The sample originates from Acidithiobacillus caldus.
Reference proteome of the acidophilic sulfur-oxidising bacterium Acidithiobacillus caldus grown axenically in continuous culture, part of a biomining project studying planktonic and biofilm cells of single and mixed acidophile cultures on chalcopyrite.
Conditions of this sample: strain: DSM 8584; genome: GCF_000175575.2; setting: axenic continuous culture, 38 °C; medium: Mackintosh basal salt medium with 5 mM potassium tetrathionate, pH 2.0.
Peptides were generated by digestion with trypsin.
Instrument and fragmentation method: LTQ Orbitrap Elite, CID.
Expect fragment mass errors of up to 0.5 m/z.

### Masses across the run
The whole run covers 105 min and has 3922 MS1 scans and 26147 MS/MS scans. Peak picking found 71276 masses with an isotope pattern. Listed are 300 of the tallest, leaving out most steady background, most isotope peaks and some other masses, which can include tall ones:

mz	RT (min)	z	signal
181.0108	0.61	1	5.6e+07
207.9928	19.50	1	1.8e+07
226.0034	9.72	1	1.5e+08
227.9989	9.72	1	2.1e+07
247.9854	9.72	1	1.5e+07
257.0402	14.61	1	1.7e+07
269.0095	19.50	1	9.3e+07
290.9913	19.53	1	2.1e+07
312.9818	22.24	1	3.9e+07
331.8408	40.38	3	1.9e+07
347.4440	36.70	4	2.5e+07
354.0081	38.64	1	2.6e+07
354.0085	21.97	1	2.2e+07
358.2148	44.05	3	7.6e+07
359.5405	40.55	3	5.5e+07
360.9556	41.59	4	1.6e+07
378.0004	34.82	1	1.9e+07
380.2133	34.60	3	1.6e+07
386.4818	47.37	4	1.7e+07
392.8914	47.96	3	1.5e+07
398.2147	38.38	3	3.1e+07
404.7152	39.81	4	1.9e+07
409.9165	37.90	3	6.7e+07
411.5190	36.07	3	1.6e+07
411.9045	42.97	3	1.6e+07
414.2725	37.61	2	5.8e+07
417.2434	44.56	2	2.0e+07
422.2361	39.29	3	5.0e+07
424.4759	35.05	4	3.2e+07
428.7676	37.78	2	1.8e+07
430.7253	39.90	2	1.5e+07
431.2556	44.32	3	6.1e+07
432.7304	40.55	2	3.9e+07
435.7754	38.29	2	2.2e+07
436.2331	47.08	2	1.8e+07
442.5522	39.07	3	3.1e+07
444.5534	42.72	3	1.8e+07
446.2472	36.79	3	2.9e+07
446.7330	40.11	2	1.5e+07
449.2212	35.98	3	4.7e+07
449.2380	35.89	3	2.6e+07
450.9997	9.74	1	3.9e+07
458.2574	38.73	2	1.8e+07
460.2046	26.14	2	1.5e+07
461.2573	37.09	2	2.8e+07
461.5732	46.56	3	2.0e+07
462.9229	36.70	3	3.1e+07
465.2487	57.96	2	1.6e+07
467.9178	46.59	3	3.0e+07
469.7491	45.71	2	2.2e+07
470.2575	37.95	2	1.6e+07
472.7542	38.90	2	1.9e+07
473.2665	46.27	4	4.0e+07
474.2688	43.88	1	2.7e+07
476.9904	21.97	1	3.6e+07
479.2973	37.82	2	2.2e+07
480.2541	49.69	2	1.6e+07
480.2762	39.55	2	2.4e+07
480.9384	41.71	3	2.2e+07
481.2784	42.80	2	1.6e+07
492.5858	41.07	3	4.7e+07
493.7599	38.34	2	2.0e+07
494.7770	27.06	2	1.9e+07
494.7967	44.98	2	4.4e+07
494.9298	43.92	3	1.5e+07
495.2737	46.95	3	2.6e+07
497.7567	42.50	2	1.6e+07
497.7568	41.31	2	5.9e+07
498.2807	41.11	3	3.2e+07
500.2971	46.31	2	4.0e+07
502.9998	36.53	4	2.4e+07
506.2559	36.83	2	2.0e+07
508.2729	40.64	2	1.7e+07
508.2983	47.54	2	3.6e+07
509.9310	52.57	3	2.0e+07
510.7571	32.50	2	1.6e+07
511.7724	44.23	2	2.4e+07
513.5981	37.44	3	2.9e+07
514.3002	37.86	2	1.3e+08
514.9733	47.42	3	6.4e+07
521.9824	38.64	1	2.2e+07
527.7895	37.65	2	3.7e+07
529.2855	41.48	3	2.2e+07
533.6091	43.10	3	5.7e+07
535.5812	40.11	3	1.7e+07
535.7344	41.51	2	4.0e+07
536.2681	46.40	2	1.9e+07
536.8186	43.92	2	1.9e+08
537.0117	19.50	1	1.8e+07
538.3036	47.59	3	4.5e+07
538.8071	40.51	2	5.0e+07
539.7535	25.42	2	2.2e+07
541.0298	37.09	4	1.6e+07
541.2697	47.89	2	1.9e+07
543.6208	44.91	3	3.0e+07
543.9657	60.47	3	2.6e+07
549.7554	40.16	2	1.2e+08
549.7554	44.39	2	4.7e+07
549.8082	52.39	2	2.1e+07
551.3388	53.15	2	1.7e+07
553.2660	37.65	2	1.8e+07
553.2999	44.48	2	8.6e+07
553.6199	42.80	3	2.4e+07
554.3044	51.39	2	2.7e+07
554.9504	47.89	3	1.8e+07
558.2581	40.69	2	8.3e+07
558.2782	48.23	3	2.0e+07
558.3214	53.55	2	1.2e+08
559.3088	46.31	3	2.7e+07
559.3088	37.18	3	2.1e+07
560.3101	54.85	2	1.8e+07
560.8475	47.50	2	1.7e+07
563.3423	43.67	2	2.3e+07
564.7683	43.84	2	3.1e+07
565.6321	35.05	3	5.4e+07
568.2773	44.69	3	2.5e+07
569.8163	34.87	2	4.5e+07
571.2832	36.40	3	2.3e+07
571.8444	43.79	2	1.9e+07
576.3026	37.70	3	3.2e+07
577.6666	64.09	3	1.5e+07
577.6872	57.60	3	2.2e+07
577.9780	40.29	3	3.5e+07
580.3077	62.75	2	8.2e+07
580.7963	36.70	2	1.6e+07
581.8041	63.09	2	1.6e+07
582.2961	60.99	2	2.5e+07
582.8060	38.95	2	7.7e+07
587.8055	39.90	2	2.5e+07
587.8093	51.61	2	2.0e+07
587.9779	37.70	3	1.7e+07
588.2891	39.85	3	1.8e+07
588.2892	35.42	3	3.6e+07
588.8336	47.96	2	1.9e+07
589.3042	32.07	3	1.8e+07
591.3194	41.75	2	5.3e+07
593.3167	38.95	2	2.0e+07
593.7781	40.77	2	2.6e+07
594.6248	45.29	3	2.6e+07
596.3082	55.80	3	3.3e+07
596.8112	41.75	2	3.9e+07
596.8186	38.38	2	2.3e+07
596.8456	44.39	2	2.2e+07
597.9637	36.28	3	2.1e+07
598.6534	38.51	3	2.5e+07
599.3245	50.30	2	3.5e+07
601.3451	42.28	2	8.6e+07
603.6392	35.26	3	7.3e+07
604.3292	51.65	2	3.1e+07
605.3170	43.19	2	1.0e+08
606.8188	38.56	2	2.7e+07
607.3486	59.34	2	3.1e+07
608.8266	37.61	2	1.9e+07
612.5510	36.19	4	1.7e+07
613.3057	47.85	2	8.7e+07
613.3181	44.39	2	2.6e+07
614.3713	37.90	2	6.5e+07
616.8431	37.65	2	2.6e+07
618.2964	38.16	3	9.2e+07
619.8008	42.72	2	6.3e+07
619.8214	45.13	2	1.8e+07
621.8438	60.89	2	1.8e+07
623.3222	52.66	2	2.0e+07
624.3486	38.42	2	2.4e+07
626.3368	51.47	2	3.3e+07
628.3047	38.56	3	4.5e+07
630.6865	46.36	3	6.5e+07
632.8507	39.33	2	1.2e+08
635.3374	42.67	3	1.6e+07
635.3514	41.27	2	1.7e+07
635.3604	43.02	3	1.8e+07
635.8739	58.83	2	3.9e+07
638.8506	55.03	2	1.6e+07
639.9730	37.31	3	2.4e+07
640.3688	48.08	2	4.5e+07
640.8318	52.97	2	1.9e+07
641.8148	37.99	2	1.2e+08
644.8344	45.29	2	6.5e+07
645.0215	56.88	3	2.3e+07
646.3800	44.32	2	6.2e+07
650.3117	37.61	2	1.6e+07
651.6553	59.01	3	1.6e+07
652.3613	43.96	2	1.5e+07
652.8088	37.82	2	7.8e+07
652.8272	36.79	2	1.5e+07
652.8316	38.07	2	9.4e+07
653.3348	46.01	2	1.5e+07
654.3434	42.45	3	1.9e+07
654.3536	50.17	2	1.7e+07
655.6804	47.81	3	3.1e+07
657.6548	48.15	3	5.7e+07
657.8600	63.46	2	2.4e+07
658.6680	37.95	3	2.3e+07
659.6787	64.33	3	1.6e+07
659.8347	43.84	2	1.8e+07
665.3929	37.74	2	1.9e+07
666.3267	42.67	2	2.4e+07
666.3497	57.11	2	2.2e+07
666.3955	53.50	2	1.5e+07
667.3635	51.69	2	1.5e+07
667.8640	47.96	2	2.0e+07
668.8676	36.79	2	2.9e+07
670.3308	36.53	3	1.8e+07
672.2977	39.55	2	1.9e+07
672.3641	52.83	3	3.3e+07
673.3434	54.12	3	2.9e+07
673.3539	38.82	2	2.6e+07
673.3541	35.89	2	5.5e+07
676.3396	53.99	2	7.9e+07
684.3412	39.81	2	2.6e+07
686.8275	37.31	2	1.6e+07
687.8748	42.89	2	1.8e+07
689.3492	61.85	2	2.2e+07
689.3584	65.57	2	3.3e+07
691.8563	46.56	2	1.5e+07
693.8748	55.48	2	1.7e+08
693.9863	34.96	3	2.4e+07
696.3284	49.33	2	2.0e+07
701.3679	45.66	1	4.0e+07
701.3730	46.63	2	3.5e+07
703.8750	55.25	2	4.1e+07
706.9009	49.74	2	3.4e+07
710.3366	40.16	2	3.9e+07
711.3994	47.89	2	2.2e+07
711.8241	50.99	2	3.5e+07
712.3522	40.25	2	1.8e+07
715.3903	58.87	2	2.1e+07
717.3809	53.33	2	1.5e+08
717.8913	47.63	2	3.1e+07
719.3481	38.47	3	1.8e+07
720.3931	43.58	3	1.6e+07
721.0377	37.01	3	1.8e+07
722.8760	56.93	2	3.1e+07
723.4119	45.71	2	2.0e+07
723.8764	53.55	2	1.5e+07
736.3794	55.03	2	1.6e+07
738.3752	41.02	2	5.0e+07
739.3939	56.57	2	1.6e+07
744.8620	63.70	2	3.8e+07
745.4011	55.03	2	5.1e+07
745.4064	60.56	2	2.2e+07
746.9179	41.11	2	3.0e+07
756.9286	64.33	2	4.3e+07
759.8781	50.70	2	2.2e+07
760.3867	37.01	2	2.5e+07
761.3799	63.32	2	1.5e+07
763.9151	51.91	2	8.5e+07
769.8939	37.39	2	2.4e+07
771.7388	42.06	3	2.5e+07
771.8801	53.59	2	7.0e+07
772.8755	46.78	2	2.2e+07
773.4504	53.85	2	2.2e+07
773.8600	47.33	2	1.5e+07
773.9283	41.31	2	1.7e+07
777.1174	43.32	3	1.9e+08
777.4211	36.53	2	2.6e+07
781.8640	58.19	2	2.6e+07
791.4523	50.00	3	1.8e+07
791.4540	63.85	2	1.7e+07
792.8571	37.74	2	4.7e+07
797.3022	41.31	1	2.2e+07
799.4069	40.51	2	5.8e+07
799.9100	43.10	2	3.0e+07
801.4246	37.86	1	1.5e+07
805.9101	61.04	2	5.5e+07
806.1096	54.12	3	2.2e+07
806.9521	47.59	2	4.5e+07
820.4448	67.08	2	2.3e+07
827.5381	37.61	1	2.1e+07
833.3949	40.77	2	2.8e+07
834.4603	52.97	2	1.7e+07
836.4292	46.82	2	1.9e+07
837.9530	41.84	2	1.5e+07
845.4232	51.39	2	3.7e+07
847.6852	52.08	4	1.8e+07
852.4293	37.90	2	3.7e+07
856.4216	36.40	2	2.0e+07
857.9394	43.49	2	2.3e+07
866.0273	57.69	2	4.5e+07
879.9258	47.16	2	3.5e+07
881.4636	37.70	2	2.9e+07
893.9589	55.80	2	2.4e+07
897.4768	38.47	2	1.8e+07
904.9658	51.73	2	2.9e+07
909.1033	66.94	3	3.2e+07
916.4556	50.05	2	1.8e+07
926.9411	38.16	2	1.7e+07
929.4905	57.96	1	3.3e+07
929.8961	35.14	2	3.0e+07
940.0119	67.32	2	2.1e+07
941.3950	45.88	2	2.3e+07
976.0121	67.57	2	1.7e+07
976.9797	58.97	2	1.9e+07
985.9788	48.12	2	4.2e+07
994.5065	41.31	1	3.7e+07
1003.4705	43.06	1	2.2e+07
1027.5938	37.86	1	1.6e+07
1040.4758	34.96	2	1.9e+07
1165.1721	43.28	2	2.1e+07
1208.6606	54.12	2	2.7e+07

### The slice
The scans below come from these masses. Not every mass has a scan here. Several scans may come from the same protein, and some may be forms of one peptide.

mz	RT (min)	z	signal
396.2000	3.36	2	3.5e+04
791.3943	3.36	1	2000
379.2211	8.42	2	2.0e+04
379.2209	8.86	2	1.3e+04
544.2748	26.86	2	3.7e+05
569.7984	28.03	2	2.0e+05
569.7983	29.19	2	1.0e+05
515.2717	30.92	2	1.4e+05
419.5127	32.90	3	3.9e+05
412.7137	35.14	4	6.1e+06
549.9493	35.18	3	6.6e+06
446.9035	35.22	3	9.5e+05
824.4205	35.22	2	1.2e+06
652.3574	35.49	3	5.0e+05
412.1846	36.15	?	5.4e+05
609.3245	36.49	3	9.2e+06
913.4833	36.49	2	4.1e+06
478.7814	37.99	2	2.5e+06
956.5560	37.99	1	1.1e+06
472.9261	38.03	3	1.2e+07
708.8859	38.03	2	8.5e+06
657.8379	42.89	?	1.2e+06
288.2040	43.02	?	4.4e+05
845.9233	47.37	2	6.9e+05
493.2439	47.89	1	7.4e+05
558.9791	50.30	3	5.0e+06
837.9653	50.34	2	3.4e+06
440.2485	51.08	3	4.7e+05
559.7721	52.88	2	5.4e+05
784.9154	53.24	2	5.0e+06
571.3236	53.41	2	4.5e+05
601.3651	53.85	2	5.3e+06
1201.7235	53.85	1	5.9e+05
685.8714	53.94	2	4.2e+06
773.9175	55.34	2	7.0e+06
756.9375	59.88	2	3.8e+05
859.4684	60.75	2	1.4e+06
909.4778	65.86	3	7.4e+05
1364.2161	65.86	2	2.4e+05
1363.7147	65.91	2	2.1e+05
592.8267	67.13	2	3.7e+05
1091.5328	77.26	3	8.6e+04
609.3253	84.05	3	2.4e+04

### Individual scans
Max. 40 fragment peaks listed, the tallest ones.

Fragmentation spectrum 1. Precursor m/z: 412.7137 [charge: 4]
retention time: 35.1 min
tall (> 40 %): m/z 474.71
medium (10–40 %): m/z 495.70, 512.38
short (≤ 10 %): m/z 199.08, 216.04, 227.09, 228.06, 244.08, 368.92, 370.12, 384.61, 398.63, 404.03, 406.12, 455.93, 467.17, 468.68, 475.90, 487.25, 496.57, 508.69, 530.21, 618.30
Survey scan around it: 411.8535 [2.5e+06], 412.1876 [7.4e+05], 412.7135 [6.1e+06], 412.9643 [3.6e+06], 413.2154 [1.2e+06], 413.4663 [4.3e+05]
What each peak is:
474.71	y13+++
512.38	y14+++ +L
227.09	b2+ +LL
199.08	a2+
Possible sequences:
1. LLGEMGHPVSHSEVR, 0.90

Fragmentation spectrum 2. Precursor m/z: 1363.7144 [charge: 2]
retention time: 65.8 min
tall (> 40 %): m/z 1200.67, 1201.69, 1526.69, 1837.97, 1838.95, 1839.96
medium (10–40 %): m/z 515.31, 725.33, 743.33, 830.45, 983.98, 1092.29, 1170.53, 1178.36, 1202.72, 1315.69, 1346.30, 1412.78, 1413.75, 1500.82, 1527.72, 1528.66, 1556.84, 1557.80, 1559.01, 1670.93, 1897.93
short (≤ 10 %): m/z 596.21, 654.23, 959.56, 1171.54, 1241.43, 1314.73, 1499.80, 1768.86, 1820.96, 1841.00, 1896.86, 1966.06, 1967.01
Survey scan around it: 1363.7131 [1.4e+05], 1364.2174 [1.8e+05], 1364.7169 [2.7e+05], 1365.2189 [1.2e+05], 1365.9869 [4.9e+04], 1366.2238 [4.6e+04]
What each peak is:
515.31	y5+
830.45	y8+ +SLD
959.56	y9+ +E
1200.67	y12+ +GAI
1315.69	y13+ +D
1412.78	y14+ +P
1499.80	y15+ +S
1556.84	y16+ +G
1837.97	y19+ +PAL
1966.06	y20+ +K
1170.53	b12+
1314.73	b14+ +GS
1526.69	b16+ +PD
1896.86	b20+
1820.96	y19-NH3+
743.33	b8-H2O+
1171.54	b12+ isotope
1201.69	y12+ isotope
1413.75	y14+ isotope
1527.72	b16+ isotope
1557.80	y16+ isotope
1897.93	b20+ isotope
1967.01	y20+ isotope
Possible sequences:
1. ATAETASEKPALGSPDGAIESLDAALLK, 0.90

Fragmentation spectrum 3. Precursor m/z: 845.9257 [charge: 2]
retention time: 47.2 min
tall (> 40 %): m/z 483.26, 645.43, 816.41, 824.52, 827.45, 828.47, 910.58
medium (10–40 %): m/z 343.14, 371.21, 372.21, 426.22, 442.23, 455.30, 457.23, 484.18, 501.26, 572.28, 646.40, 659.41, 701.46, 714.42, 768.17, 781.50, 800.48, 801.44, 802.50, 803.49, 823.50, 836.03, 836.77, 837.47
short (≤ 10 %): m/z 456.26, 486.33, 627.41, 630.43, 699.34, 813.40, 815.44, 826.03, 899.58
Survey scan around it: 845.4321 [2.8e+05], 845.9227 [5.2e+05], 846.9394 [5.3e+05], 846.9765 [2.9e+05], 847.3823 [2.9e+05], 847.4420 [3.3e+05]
What each peak is:
627.41	y5+
714.42	y6+ +S
813.40	y7+ +V
910.58	y8+ +P
768.17	y14++
781.50	b7+
836.77	precursor-H2O++
Possible sequences:
1. (+43.01)-LLGEMGHPVSHSEVR, 0.40
2. anything else, 0.60

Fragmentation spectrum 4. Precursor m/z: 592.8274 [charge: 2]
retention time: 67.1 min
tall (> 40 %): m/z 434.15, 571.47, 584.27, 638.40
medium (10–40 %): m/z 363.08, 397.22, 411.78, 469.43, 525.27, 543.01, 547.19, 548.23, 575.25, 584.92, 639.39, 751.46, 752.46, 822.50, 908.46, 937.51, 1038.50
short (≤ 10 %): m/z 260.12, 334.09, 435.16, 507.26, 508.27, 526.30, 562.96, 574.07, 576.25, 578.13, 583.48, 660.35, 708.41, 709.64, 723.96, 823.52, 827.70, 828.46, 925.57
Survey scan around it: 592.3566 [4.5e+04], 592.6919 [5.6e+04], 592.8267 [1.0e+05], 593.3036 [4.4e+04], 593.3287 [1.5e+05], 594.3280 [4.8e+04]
What each peak is:
260.12	y2+ +LK
397.22	y3+ +H
525.27	y4+ +Q
638.40	y5+ +I
751.46	y6+ +L
822.50	y7+ +A
411.78	y7++
937.51	y8+ +D
469.43	y8++
543.01	y9++ +F
363.08	b3+ +(+43.01)-GFD
434.15	b4+ +A
547.19	b5+ +L
660.35	b6+ +I
925.57	b8+ +QH
1038.50	b9+ +L
507.26	y4-H2O+
908.46	b8-NH3+
584.27	precursor-H2O++
435.16	b4+ isotope
526.30	y4+ isotope
548.23	b5+ isotope
639.39	y5+ isotope
752.46	y6+ isotope
823.52	y7+ isotope
Possible sequences:
1. (+43.01)-GFDALIQHLK, 0.90

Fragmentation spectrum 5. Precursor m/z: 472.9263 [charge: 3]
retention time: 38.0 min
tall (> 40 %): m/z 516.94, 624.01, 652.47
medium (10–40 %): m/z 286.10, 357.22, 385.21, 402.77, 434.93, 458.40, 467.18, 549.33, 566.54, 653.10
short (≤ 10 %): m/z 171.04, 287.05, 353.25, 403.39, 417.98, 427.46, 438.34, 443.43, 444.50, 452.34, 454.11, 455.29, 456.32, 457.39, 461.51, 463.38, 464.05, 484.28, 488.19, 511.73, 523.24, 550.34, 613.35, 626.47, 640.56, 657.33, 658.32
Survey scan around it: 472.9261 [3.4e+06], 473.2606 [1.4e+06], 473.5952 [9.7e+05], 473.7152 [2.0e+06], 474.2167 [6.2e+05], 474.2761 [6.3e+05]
What each peak is:
452.34	y4+
549.33	y5+ +P
353.25	y6++ +R
402.77	y7++ +V
516.94	y9++ +VE
566.54	y10++ +V
624.01	y11++ +D
652.47	y12++ +G
171.04	b2+ +LG
286.10	b3+ +D
385.21	b4+ +V
484.28	b5+ +V
613.35	b6+ +E
434.93	b8++ +VR
511.73	b10++ +PG
458.40	y8-H2O++
550.34	y5+ isotope
Possible sequences:
1. LGDVVEVRPGYGR, 0.99

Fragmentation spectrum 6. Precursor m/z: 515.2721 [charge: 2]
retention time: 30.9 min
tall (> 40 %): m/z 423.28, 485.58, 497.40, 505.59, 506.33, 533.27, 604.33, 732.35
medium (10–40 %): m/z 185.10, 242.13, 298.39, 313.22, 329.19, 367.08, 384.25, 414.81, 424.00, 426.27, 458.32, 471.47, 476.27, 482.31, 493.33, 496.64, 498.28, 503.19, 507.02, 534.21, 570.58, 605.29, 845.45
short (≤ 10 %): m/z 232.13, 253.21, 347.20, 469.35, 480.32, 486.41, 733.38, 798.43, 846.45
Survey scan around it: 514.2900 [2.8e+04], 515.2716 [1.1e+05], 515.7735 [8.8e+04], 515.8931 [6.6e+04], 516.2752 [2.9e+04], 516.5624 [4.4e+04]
What each peak is:
232.13	y2+ +GR
347.20	y3+ +D
476.27	y4+ +E
533.27	y5+ +G
604.33	y6+ +A
732.35	y7+ +Q
845.45	y8+ +L
423.28	y8++
185.10	b2+ +IA
298.39	b3+ +L
426.27	b4+ +Q
497.40	b5+ +A
798.43	b8+ +GED
329.19	y3-H2O+
480.32	b5-NH3+
469.35	a5+
506.33	precursor-H2O++
498.28	b5+ isotope
534.21	y5+ isotope
605.29	y6+ isotope
733.38	y7+ isotope
846.45	y8+ isotope
Possible sequences:
1. IALQAGEDGR, 0.99

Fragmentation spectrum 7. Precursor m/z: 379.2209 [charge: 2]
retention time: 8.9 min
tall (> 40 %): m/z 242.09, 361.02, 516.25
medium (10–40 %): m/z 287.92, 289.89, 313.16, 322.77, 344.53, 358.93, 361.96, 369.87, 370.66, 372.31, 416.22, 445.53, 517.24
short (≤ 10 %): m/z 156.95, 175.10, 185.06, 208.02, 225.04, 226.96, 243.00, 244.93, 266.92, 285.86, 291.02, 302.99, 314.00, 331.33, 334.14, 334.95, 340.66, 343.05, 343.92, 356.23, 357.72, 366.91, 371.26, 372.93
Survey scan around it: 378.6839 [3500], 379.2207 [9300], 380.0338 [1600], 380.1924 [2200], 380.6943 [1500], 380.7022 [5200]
What each peak is:
175.10	y1+ +R
445.53	y4+ +AQA
516.25	y5+ +A
322.77	y6++ +Q
242.09	b2+ +LQ
313.16	b3+ +A
225.04	b2-NH3+
370.66	precursor-H2O++
517.24	y5+ isotope
Possible sequences:
1. LQAAQAR, 0.90

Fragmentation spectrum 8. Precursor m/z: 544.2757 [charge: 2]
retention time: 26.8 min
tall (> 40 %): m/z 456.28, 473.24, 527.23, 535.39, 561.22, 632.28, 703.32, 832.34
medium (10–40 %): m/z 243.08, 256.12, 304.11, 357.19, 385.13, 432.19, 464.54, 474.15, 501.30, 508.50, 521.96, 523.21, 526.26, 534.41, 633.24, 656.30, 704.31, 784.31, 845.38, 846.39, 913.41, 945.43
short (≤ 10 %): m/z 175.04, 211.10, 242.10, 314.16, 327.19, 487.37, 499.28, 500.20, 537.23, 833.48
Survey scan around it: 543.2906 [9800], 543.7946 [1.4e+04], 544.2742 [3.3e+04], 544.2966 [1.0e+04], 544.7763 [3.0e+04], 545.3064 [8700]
What each peak is:
175.04	y1+ +R
304.11	y2+ +E
432.19	y3+ +Q
561.22	y4+ +E
632.28	y5+ +A
703.32	y6+ +A
832.34	y7+ +E
945.43	y8+ +L
473.24	y8++
256.12	b3+ +AAL
385.13	b4+ +E
456.28	b5+ +A
527.23	b6+ +A
656.30	b7+ +E
784.31	b8+ +Q
913.41	b9+ +E
357.19	a4+
499.28	a6+
535.39	precursor-H2O++
633.24	y5+ isotope
704.31	y6+ isotope
833.48	y7+ isotope
Possible sequences:
1. AALEAAEQER, 0.99

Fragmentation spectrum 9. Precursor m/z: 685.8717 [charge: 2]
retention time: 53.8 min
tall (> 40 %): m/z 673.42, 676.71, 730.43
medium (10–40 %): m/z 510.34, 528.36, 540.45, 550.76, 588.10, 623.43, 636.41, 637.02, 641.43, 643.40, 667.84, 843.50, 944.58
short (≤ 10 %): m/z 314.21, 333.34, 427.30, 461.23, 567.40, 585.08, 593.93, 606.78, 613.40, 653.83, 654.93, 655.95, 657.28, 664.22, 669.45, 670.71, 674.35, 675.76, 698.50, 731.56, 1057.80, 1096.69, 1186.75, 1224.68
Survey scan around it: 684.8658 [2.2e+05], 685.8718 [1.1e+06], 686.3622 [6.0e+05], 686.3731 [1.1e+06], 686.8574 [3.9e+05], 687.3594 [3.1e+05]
What each peak is:
461.23	y3+ +WQK
673.42	y5+ +PD
730.43	y6+ +G
843.50	y7+ +L
944.58	y8+ +T
1057.80	y9+ +L
1186.75	y10+ +E
593.93	y10++
314.21	b3+ +IAE
427.30	b4+ +L
528.36	b5+ +T
641.43	b6+ +L
698.50	b7+ +G
1096.69	b10+ +PDW
1224.68	b11+ +Q
510.34	b5-H2O+
623.43	b6-H2O+
613.40	a6+
676.71	precursor-H2O++
674.35	y5+ isotope
731.56	y6+ isotope
Possible sequences:
1. IAELTLGPDWQK, 0.99

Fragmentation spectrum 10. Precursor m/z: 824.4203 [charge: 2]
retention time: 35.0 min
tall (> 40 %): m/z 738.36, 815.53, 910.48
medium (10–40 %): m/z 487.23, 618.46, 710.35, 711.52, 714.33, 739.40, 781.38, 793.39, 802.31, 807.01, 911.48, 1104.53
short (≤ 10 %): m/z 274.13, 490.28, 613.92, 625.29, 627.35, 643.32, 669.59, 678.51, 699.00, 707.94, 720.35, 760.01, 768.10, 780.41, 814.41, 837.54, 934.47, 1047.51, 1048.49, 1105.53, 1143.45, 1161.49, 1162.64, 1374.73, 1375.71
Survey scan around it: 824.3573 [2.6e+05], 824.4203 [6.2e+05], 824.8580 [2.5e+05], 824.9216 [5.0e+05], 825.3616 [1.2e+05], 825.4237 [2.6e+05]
What each peak is:
274.13	y2+ +VR
490.28	y4+ +SE
627.35	y5+ +H
714.33	y6+ +S
910.48	y8+ +PV
1047.51	y9+ +H
1104.53	y10+ +G
618.46	y11++ +M
711.52	y13++ +GE
768.10	y14++ +L
738.36	b7+
934.47	b9+ +PV
1374.73	b13+
720.35	b7-H2O+
710.35	a7+
815.53	precursor-H2O++
739.40	b7+ isotope
911.48	y8+ isotope
1048.49	y9+ isotope
1105.53	y10+ isotope
1375.71	b13+ isotope
Possible sequences:
1. LLGEMGHPVSHSEVR, 0.99

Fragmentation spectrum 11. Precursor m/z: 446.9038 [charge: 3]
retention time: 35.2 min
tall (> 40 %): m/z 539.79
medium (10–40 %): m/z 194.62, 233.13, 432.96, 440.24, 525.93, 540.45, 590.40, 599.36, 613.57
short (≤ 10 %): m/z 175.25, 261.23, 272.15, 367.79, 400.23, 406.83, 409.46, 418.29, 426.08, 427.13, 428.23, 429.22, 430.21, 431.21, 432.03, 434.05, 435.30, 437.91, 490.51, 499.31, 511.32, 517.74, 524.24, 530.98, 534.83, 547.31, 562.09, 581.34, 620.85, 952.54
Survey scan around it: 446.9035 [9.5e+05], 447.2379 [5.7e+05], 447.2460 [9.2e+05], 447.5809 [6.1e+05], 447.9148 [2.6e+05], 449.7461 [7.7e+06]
What each peak is:
175.25	y1+ +R
418.29	y7++
511.32	y9++ +SV
539.79	y10++ +G
613.57	y11++ +F
261.23	b2+ +LF
432.96	b8++
547.31	b10++ +DI
233.13	a2+
Possible sequences:
1. LFGSVSHHDIAR, 0.99

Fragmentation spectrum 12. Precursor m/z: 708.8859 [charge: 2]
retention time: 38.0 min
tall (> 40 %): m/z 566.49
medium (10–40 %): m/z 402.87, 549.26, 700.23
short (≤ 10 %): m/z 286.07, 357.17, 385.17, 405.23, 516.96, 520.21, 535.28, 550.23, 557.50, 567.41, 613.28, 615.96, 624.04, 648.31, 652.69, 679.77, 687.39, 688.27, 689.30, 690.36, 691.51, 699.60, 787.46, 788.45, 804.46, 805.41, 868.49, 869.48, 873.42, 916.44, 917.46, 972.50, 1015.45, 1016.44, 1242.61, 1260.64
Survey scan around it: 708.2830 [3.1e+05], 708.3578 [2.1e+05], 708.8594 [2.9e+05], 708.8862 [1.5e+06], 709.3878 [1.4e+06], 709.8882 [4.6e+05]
Same neutral mass as scan 5, at another charge and at about the same time. Recurring here: that scan's b3+, b4+, b6+, y5+, y7++, y9++, y10++ and y11++.
What each peak is:
549.26	y5+
804.46	y7+ +VR
402.87	y7++
516.96	y9++ +VE
566.49	y10++ +V
624.04	y11++ +D
286.07	b3+ +LGD
385.17	b4+ +V
613.28	b6+ +VE
868.49	b8+ +VR
1242.61	b12+
687.39	y6-H2O+
688.27	y6-NH3+
787.46	y7-NH3+
916.44	y8-NH3+
1015.45	y9-NH3+
357.17	a4+
550.23	y5+ isotope
689.30	y6-NH3+ isotope
788.45	y7-NH3+ isotope
805.41	y7+ isotope
869.48	b8+ isotope
917.46	y8-NH3+ isotope
1016.44	y9-NH3+ isotope
Possible sequences:
1. LGDVVEVRPGYGR, 0.99

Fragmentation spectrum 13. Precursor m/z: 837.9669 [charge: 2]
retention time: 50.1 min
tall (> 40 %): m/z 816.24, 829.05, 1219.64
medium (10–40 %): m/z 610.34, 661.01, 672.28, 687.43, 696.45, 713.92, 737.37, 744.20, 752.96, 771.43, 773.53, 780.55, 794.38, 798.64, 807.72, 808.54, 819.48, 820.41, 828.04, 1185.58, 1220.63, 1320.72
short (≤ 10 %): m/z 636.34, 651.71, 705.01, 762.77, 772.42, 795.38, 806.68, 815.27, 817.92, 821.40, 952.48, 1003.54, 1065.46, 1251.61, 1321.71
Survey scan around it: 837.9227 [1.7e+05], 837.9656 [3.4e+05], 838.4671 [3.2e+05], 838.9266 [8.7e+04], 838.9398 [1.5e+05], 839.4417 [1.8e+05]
What each peak is:
737.37	y6+
1219.64	y11+
610.34	y11++
1320.72	y12+ +T
661.01	y12++
696.45	y13++ +A
752.96	y14++ +L
829.05	precursor-H2O++
1220.63	y11+ isotope
1321.71	y12+ isotope
Possible sequences:
1. AVLATPSNLASFAERK, 0.90

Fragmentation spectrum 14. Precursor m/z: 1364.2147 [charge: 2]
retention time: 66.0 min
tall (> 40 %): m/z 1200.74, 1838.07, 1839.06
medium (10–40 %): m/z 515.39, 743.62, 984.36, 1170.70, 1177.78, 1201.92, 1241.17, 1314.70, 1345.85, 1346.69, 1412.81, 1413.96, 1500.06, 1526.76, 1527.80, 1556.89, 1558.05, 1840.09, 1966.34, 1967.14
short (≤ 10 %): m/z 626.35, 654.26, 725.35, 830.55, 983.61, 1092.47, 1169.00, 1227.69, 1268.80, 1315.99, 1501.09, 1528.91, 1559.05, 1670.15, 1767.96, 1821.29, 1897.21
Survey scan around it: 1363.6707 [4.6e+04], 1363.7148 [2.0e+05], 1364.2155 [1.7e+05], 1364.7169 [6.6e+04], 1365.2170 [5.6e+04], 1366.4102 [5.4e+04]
What each peak is:
515.39	y5+
743.62	y7+ +LD
830.55	y8+ +S
1200.74	y12+
1412.81	y14+ +PD
1500.06	y15+ +S
1556.89	y16+ +G
1670.15	y17+ +L
1838.07	y19+ +PA
1966.34	y20+ +K
983.61	y20++
1170.70	b12+
1227.69	b13+ +G
1314.70	b14+ +S
1526.76	b16+ +PD
1767.96	b19+ +GAI
1268.80	y26-H2O++
1177.78	y24++ or b25++
1201.92	y12+ isotope
1413.96	y14+ isotope
1501.09	y15+ isotope
1527.80	b16+ isotope
1558.05	y16+ isotope
1839.06	y19+ isotope
1967.14	y20+ isotope
Possible sequences:
1. ATAETASEKPALGSPDGAIESLDAALLK selected as M+1, 0.90

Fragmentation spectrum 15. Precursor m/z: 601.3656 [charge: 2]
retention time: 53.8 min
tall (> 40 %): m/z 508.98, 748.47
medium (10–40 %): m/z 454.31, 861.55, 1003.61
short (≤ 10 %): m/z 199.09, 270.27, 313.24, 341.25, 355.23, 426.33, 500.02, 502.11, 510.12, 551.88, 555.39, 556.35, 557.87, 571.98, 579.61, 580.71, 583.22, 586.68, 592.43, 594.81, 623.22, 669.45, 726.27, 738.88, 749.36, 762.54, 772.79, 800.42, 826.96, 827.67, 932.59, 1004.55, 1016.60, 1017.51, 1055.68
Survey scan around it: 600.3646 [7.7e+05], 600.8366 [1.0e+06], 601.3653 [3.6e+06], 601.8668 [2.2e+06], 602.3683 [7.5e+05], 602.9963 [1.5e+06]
What each peak is:
748.47	y6+
861.55	y7+ +L
932.59	y8+ +A
1003.61	y9+ +A
551.88	y10++ +V
199.09	b2+ +VV
270.27	b3+ +A
341.25	b4+ +A
454.31	b5+ +L
1055.68	b10+
426.33	a5+
592.43	precursor-H2O++
749.36	y6+ isotope
1004.55	y9+ isotope
Possible sequences:
1. VVAALPVYLEK, 0.99

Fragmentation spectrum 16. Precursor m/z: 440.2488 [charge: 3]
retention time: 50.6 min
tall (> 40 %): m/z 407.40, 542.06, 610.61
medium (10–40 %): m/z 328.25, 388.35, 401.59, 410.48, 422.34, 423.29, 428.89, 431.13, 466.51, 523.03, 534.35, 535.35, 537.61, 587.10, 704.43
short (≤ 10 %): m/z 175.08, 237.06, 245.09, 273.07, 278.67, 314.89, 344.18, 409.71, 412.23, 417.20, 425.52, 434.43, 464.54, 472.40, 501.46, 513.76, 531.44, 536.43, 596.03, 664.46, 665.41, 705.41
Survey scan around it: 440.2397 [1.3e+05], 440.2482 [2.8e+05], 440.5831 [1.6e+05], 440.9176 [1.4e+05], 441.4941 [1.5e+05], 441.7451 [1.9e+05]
What each peak is:
388.35	y3+ +LQK
501.46	y4+ +L
664.46	y5+ +Y
542.06	y8++ +RFD
610.61	y9++ +H
407.40	y9+++
237.06	b2+ +VH
328.25	b5++ +RFD
409.71	b6++ +Y
466.51	b7++ +L
523.03	b8++ +L
587.10	b9++ +Q
434.43	precursor-H2O+++
Possible sequences:
1. VHRFDYLLQK, 0.99

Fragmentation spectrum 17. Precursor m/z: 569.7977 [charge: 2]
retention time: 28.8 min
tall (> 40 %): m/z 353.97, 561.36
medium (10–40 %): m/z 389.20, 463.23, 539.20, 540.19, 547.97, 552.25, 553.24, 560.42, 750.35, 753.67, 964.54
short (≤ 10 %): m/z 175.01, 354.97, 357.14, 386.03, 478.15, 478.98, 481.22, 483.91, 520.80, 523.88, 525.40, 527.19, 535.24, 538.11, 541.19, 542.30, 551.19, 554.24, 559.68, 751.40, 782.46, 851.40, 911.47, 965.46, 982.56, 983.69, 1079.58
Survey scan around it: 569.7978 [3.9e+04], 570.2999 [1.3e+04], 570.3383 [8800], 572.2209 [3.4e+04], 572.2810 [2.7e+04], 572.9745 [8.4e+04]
What each peak is:
175.01	y1+ +R
389.20	y3+ +TL
782.46	y6+ +YTE
911.47	y7+ +E
982.56	y8+ +A
357.14	b3+ +RAE
750.35	b6+ +YTE
851.40	b7+ +T
964.54	b8+ +L
751.40	b6+ isotope
983.69	y8+ isotope
Possible sequences:
1. RAEYTETLR, 0.99

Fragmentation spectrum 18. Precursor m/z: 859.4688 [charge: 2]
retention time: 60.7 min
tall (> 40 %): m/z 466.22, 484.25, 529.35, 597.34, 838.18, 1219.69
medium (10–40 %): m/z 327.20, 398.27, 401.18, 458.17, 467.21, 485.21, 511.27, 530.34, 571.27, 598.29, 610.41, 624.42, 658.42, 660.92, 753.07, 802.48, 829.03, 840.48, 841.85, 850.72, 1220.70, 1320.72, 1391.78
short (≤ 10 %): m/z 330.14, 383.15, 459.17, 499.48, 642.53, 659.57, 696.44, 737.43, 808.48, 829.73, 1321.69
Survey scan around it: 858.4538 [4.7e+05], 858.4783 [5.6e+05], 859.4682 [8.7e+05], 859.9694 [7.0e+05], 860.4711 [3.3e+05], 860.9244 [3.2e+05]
What each peak is:
737.43	y6+
808.48	y7+ +A
1219.69	y11+
610.41	y11++
1320.72	y12+ +T
660.92	y12++
1391.78	y13+ +A
696.44	y13++
753.07	y14++ +L
802.48	y15++ +V
327.20	b3+ +(+43.01)-AVL
398.27	b4+ +A
499.48	b5+ +T
850.72	precursor-H2O++
1220.70	y11+ isotope
1321.69	y12+ isotope
Possible sequences:
1. (+43.01)-AVLATPSNLASFAERK, 0.40
2. anything else, 0.60

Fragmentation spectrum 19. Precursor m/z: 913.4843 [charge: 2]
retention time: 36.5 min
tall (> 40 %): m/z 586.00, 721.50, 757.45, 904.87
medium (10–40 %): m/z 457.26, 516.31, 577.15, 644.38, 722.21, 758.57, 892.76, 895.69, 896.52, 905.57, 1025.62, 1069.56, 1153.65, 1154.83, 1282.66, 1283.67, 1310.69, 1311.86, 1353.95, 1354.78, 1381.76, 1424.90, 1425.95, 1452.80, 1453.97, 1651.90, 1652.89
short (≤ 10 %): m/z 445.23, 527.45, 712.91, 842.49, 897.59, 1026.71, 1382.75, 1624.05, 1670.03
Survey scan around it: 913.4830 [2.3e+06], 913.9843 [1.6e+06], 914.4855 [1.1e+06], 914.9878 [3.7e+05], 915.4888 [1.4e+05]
Relative to scan 8, the neutral mass is about 738.42 Da heavier. The peaks in common include that scan's b6+. Shifted by that mass, divided by the ion's charge: scan 8's b9+ to 1651.90 (b16+ here), y8++ to 842.49 (y15++ here).
What each peak is:
445.23	y4+
516.31	y5+ +A
644.38	y6+ +Q
757.45	y7+ +L
457.26	y8++ +R
586.00	y10++ +QE
721.50	y13++ +AAE
842.49	y15++ +LE
527.45	b6+
1069.56	b10+
1310.69	b12+ +LQ
1381.76	b13+ +A
1452.80	b14+ +A
1651.90	b16+ +QA
1025.62	y9-NH3+
1153.65	y10-NH3+
1282.66	y11-NH3+
896.52	y8-NH3+ or b9-NH3+
904.87	precursor-H2O++
758.57	y7+ isotope
1026.71	y9-NH3+ isotope
1154.83	y10-NH3+ isotope
1283.67	y11-NH3+ isotope
1311.86	b12+ isotope
1382.75	b13+ isotope
1453.97	b14+ isotope
1652.89	b16+ isotope
Possible sequences:
1. AALEAAEQERLQAAQAR, 0.99

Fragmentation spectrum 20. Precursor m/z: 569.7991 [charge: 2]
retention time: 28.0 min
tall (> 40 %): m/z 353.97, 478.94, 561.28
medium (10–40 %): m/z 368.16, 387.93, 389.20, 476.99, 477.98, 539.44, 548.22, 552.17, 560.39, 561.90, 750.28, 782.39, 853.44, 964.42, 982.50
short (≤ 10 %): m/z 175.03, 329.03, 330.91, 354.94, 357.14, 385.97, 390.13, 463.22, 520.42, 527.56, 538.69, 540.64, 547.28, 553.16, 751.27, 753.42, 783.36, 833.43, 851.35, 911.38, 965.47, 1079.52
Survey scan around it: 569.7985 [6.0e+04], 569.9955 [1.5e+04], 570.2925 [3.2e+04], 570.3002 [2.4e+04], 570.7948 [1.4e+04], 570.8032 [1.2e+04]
Same precursor as scan 17. Shared peaks include that scan's b6+, b7+, b8+, y1+, y3+, y6+, y7+ and y8+.
What each peak is:
175.03	y1+ +R
389.20	y3+ +TL
782.39	y6+ +YTE
911.38	y7+ +E
982.50	y8+ +A
357.14	b3+ +RAE
750.28	b6+ +YTE
851.35	b7+ +T
964.42	b8+ +L
833.43	b7-H2O+
329.03	a3+
390.13	y3+ isotope
751.27	b6+ isotope
783.36	y6+ isotope
965.47	b8+ isotope
Possible sequences:
1. RAEYTETLR, 0.99

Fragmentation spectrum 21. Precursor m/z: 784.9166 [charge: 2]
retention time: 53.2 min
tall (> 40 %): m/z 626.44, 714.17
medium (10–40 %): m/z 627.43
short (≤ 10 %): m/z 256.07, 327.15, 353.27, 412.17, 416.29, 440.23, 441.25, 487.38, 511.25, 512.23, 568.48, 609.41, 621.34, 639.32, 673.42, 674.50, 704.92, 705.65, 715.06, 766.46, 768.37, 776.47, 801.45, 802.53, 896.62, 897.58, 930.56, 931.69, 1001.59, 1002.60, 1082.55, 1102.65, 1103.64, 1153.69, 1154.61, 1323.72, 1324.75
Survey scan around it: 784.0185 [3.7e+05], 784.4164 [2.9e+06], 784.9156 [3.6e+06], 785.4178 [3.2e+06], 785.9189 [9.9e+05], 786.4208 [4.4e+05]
What each peak is:
416.29	y4+
487.38	y5+ +A
673.42	y6+ +W
801.45	y7+ +Q
930.56	y8+ +E
1001.59	y9+ +A
1102.65	y10+ +T
714.17	y13++ +PNL
568.48	b6+
639.32	b7+ +A
768.37	b8+ +E
896.62	b9+ +Q
1082.55	b10+ +W
1153.69	b11+ +A
1323.72	b13+ +GL
704.92	y13-H2O++
621.34	b7-H2O+
674.50	y6+ isotope
802.53	y7+ isotope
931.69	y8+ isotope
1002.60	y9+ isotope
1103.64	y10+ isotope
1154.61	b11+ isotope
1324.75	b13+ isotope
Possible sequences:
1. AAPNLTAEQWAGLAR, 0.99

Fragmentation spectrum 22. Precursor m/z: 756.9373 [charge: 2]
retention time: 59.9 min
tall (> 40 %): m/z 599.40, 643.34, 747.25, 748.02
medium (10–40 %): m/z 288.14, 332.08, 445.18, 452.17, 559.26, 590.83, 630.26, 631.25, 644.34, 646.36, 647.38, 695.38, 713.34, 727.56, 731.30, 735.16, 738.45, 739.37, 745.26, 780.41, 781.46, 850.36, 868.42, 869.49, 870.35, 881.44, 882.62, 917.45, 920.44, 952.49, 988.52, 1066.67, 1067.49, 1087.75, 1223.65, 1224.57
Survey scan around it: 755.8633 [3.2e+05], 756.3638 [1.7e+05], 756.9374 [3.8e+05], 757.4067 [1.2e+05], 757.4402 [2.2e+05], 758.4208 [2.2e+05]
What each peak is:
559.26	y5+
646.36	y6+ +S
745.26	y7+ +V
917.45	y9+ +DG
988.52	y10+ +A
1087.75	y11+ +V
850.36	b9-NH3+
Possible sequences:
1. IVNVVADGVSDLALK, 0.90

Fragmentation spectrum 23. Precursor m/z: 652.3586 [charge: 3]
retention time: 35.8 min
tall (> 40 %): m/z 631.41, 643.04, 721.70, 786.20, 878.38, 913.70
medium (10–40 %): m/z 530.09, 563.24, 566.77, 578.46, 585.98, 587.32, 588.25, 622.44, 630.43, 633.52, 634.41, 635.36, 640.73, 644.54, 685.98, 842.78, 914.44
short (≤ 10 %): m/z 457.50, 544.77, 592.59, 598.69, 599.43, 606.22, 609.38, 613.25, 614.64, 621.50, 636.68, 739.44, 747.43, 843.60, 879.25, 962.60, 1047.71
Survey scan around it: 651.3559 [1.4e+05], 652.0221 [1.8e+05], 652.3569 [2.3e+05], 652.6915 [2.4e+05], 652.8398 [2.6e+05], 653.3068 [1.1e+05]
What each peak is:
644.54	y6+
685.98	y12++
721.70	y13++ +A
786.20	y14++ +E
842.78	y15++ +L
878.38	y16++ +A
609.38	y17+++ +A
599.43	b11++
739.44	y7-H2O+
585.98	y10++ or y16+++
913.70	y17++ or y8+
Possible sequences:
1. KAALEAAEQERLQAAQAR selected as M+1, 0.98

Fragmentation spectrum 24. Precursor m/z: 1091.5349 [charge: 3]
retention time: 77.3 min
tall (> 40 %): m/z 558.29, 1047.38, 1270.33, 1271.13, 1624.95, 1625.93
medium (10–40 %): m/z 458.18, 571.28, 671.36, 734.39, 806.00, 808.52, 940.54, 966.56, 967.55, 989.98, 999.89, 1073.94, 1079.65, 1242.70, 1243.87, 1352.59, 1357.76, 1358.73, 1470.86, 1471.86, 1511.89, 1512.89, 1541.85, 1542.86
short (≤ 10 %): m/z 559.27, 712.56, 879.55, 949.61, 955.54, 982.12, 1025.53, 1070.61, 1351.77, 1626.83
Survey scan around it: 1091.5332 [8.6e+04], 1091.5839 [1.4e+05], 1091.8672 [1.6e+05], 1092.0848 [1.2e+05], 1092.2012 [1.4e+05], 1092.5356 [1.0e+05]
What each peak is: -
Possible sequences: not identified

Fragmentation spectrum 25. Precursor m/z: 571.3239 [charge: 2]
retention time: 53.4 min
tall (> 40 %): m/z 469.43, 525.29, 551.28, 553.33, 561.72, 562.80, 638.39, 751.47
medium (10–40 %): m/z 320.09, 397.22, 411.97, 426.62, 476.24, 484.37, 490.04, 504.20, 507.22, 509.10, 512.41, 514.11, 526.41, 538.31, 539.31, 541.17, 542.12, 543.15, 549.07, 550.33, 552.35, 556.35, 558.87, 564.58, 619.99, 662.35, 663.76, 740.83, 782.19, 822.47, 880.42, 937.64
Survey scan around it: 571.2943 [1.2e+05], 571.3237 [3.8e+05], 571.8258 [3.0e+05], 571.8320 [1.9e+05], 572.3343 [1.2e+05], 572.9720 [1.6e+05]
Against scan 4, this peptide measures about 43.01 Da lighter. Shared peaks include scan 4's y3+, y4+, y5+, y6+, y7+, y7++, y8+ and y8++. Shifted by that mass: scan 4's b3+ to 320.09, b5+ to 504.20.
What each peak is:
397.22	y3+ +HLK
525.29	y4+ +Q
638.39	y5+ +I
751.47	y6+ +L
822.47	y7+ +A
411.97	y7++
937.64	y8+ +D
469.43	y8++
320.09	b3+ +GFD
504.20	b5+ +AL
507.22	y4-H2O+
476.24	a5+
Possible sequences:
1. GFDALIQHLK, 0.99

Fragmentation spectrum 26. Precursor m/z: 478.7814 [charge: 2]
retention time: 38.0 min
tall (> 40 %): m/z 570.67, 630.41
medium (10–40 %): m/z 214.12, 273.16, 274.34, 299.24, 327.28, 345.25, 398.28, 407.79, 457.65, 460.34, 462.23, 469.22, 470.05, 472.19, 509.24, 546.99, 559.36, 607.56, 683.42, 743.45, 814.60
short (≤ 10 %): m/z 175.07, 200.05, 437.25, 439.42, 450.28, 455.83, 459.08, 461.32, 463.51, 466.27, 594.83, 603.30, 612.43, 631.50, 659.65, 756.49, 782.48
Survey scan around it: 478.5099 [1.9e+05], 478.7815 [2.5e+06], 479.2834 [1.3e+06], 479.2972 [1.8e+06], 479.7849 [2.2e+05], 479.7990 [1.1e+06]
What each peak is:
175.07	y1+ +R
345.25	y3+ +AV
559.36	y5+ +DV
630.41	y6+ +A
743.45	y7+ +L
814.60	y8+ +A
407.79	y8++
214.12	b3+ +AAA
327.28	b4+ +L
398.28	b5+ +A
683.42	b8+ +DVA
782.48	b9+ +V
299.24	a4+
612.43	b7+ or y6-H2O+
470.05	precursor-H2O++
631.50	y6+ isotope
Possible sequences:
1. AAALADVAVR, 0.99

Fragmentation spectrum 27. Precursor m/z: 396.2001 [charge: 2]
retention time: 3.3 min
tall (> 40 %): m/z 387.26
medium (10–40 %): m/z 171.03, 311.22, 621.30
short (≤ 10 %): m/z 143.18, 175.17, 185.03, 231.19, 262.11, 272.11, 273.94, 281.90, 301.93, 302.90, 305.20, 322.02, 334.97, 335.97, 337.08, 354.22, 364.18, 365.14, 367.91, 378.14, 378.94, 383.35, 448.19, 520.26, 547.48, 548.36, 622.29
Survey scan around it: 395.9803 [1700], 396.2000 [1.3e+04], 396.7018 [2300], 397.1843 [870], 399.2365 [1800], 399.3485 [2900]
What each peak is:
262.11	y2+ +SR
520.26	y4+ +EE
621.30	y5+ +T
311.22	y5++
171.03	b2+ +AV
143.18	a2+
387.26	precursor-H2O++
622.29	y5+ isotope
Possible sequences:
1. AVTEESR, 0.90

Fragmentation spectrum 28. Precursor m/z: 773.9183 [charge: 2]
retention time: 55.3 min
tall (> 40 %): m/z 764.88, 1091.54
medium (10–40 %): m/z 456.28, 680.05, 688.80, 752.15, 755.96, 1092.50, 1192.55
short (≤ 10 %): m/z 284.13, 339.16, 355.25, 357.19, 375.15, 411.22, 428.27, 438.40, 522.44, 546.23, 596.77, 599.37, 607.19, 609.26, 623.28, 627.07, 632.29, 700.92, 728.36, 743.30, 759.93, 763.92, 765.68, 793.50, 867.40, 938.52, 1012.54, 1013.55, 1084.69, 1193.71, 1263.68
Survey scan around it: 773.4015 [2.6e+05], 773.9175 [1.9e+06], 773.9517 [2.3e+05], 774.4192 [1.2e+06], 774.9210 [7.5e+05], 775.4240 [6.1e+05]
Relative to scan 13, the neutral mass is about 128.10 Da lighter. Shifted by that mass, divided by the ion's charge: scan 13's y6+ to 609.26 (y5+ here), y11+ to 1091.54 (y10+ here), y11++ to 546.23 (y10++ here), y12+ to 1192.55 (y11+ here), y12++ to 596.77 (y11++ here).
What each peak is:
375.15	y3+ +AER
522.44	y4+ +F
609.26	y5+ +S
793.50	y7+ +LA
1091.54	y10+ +PSN
546.23	y10++
1192.55	y11+ +T
596.77	y11++
1263.68	y12+ +A
632.29	y12++
688.80	y13++ +L
284.13	b3+ +AVL
355.25	b4+ +A
456.28	b5+ +T
867.40	b9+
938.52	b10+ +A
357.19	y3-H2O+
623.28	y12-H2O++
680.05	y13-H2O++
438.40	b5-H2O+
428.27	a5+
764.88	precursor-H2O++
1092.50	y10+ isotope
1193.71	y11+ isotope
Possible sequences:
1. AVLATPSNLASFAER, 0.99

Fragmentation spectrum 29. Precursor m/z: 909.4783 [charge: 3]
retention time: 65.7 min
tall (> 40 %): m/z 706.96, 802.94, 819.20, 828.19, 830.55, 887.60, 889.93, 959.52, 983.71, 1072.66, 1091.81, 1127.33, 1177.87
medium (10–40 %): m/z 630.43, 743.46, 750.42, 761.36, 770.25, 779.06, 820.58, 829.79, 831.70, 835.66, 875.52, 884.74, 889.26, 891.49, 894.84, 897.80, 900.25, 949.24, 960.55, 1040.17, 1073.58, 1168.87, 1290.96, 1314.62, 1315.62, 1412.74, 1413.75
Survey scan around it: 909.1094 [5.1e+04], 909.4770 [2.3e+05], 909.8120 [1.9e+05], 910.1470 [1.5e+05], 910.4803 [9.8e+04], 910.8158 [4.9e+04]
Same neutral mass as scan 2, in a different charge state and at about the same time. Shared peaks include that scan's b14+, y8+, y9+ and y14+.
What each peak is:
630.43	y6+
743.46	y7+ +L
830.55	y8+ +S
959.52	y9+ +E
1072.66	y10+ +I
1412.74	y14+
706.96	y14++
750.42	y15++ +S
779.06	y16++ +G
835.66	y17++ +L
983.71	y20++ +KPA
1091.81	y22++ +SE
1127.33	y23++ +A
761.36	b8+
1314.62	b14+
828.19	b18++
884.74	b19++ +I
949.24	b20++ +E
1290.96	b27++
875.52	b19-H2O++
1040.17	b22-H2O++
1177.87	y24++ or b25++
831.70	y8+ isotope
960.55	y9+ isotope
1073.58	y10+ isotope
1413.75	y14+ isotope
Possible sequences:
1. ATAETASEKPALGSPDGAIESLDAALLK, 0.99

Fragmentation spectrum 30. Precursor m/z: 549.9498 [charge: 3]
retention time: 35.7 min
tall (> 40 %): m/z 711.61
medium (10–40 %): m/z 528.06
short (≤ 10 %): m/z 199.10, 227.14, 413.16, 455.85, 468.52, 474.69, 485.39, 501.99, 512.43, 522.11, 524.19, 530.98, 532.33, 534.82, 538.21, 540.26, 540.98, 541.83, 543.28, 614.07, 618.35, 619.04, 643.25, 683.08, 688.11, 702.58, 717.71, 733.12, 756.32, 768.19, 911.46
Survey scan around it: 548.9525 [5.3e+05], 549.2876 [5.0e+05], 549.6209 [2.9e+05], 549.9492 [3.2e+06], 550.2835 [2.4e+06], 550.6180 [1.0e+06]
Same neutral mass as scan 10, in a different charge state. The peaks in common include scan 10's y11++, y13++ and y14++.
What each peak is:
618.35	y11++
683.08	y12++ +E
711.61	y13++ +G
474.69	y13+++
768.19	y14++ +L
512.43	y14+++
227.14	b2+ +LL
688.11	b13++
199.10	a2+
Possible sequences:
1. LLGEMGHPVSHSEVR, 0.99

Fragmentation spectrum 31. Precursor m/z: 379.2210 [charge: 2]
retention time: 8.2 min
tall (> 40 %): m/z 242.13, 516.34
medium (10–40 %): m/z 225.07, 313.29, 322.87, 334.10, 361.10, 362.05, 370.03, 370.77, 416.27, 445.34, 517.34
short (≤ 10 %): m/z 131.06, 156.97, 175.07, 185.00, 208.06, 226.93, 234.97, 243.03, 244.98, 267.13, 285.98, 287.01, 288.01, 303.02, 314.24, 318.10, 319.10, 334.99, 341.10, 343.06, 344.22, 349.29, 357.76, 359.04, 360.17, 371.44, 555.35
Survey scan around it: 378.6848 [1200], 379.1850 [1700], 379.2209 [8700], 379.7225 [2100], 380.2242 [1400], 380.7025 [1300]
Same precursor as scan 7. Recurring here: that scan's b2+, b3+, y1+, y4+, y5+ and y6++.
What each peak is:
175.07	y1+ +R
445.34	y4+ +AQA
516.34	y5+ +A
322.87	y6++ +Q
242.13	b2+ +LQ
313.29	b3+ +A
225.07	b2-NH3+
370.03	precursor-H2O++
517.34	y5+ isotope
Possible sequences:
1. LQAAQAR, 0.95

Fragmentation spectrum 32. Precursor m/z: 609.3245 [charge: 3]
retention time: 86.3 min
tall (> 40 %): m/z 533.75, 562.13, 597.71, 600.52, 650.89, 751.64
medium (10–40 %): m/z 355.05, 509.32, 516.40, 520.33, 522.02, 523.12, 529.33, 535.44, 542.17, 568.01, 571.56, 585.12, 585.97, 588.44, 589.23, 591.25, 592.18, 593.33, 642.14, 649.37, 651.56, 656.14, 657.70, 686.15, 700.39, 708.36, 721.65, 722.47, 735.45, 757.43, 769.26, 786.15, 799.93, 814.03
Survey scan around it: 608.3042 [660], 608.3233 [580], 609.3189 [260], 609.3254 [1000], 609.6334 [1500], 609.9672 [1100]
Same neutral mass as scan 19, in a different charge state, but 50 min later. Shared peaks include that scan's y5+, y7+ and y13++.
What each peak is:
516.40	y5+
757.43	y7+ +LQ
522.02	y9++ +ER
686.15	y12++ +AEQ
721.65	y13++ +A
786.15	y14++ +E
562.13	y15+++ +L
535.44	b10++
592.18	b11++ +L
509.32	b6-H2O+
585.97	y10++ or y16+++
656.14	b12++ or b7+
Possible sequences:
1. AALEAAEQERLQAAQAR, 0.99

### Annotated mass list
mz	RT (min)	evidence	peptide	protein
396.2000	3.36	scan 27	AVTEESR	DUF1641 domain-containing protein (A0A1E7YP67)
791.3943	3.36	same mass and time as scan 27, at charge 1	AVTEESR	DUF1641 domain-containing protein (A0A1E7YP67)
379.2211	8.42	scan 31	LQAAQAR	rplI
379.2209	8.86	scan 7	LQAAQAR	rplI
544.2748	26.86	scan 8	AALEAAEQER	rplI
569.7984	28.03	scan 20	RAEYTETLR	Uncharacterized protein (A0A1E7YLZ7)
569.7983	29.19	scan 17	RAEYTETLR	Uncharacterized protein (A0A1E7YLZ7)
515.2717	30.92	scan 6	IALQAGEDGR	rplI
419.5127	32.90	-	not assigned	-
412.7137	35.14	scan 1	LLGEMGHPVSHSEVR	rplI
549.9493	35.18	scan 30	LLGEMGHPVSHSEVR	rplI
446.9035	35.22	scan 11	LFGSVSHHDIAR	rplI
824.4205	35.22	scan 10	LLGEMGHPVSHSEVR	rplI
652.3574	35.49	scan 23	KAALEAAEQERLQAAQAR selected as M+1	rplI
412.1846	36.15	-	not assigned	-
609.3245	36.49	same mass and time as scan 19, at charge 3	AALEAAEQERLQAAQAR	rplI
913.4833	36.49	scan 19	AALEAAEQERLQAAQAR	rplI
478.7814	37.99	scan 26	AAALADVAVR	rplI
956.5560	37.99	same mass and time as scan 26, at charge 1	AAALADVAVR	rplI
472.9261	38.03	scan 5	LGDVVEVRPGYGR	rplI
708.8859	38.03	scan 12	LGDVVEVRPGYGR	rplI
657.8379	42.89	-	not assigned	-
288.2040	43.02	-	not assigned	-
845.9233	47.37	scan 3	(+43.01)-LLGEMGHPVSHSEVR (only a guess)	rplI, if the peptide is right
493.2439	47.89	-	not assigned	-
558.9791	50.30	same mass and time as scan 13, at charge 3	AVLATPSNLASFAERK	rplI
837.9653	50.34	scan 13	AVLATPSNLASFAERK	rplI
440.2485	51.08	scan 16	VHRFDYLLQK	Uncharacterized protein (A0A1E7YLZ7)
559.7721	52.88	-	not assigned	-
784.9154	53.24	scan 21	AAPNLTAEQWAGLAR	DUF1641 domain-containing protein (A0A1E7YP67)
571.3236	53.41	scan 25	GFDALIQHLK	Uncharacterized protein (A0A1E7YLZ7)
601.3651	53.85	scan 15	VVAALPVYLEK	DUF1641 domain-containing protein (A0A1E7YP67)
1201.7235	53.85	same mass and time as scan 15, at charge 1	VVAALPVYLEK	DUF1641 domain-containing protein (A0A1E7YP67)
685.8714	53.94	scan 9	IAELTLGPDWQK	Uncharacterized protein (A0A1E7YLZ7)
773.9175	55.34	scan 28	AVLATPSNLASFAER	rplI
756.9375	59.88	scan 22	IVNVVADGVSDLALK	Uncharacterized protein (A0A1E7YLZ7)
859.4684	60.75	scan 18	(+43.01)-AVLATPSNLASFAERK (only a guess)	rplI, if the peptide is right
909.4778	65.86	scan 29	ATAETASEKPALGSPDGAIESLDAALLK	Uncharacterized protein (A0A1E7YLZ7)
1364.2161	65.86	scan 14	ATAETASEKPALGSPDGAIESLDAALLK selected as M+1	Uncharacterized protein (A0A1E7YLZ7)
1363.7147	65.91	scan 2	ATAETASEKPALGSPDGAIESLDAALLK	Uncharacterized protein (A0A1E7YLZ7)
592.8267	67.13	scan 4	(+43.01)-GFDALIQHLK	Uncharacterized protein (A0A1E7YLZ7)
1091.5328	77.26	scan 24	not assigned	-
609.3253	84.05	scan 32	AALEAAEQERLQAAQAR	rplI

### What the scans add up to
- Scans 1, 5, 6, 7, 8, 10, 11, 12, 13, 19, 23, 26, 28, 30, 31 and 32: 11 peptides of Large ribosomal subunit protein bL9 (rplI, A0A1E7YY28). These scans cover residues 15-27 and 36-115 of its 148 residues. Scans 3 and 18 may belong here too.
- Scans 2, 4, 9, 14, 16, 17, 20, 22, 25 and 29: 6 peptides of Uncharacterized protein (BAE27_09410, A0A1E7YLZ7). These scans cover residues 34-61, 91-102, 161-170, 177-200 and 203-212 of its 224 residues.
- Scans 15, 21 and 27: 3 peptides of DUF1641 domain-containing protein (BAE27_04930, A0A1E7YP67). These scans cover residues 2-23 and 267-277 of its 289 residues.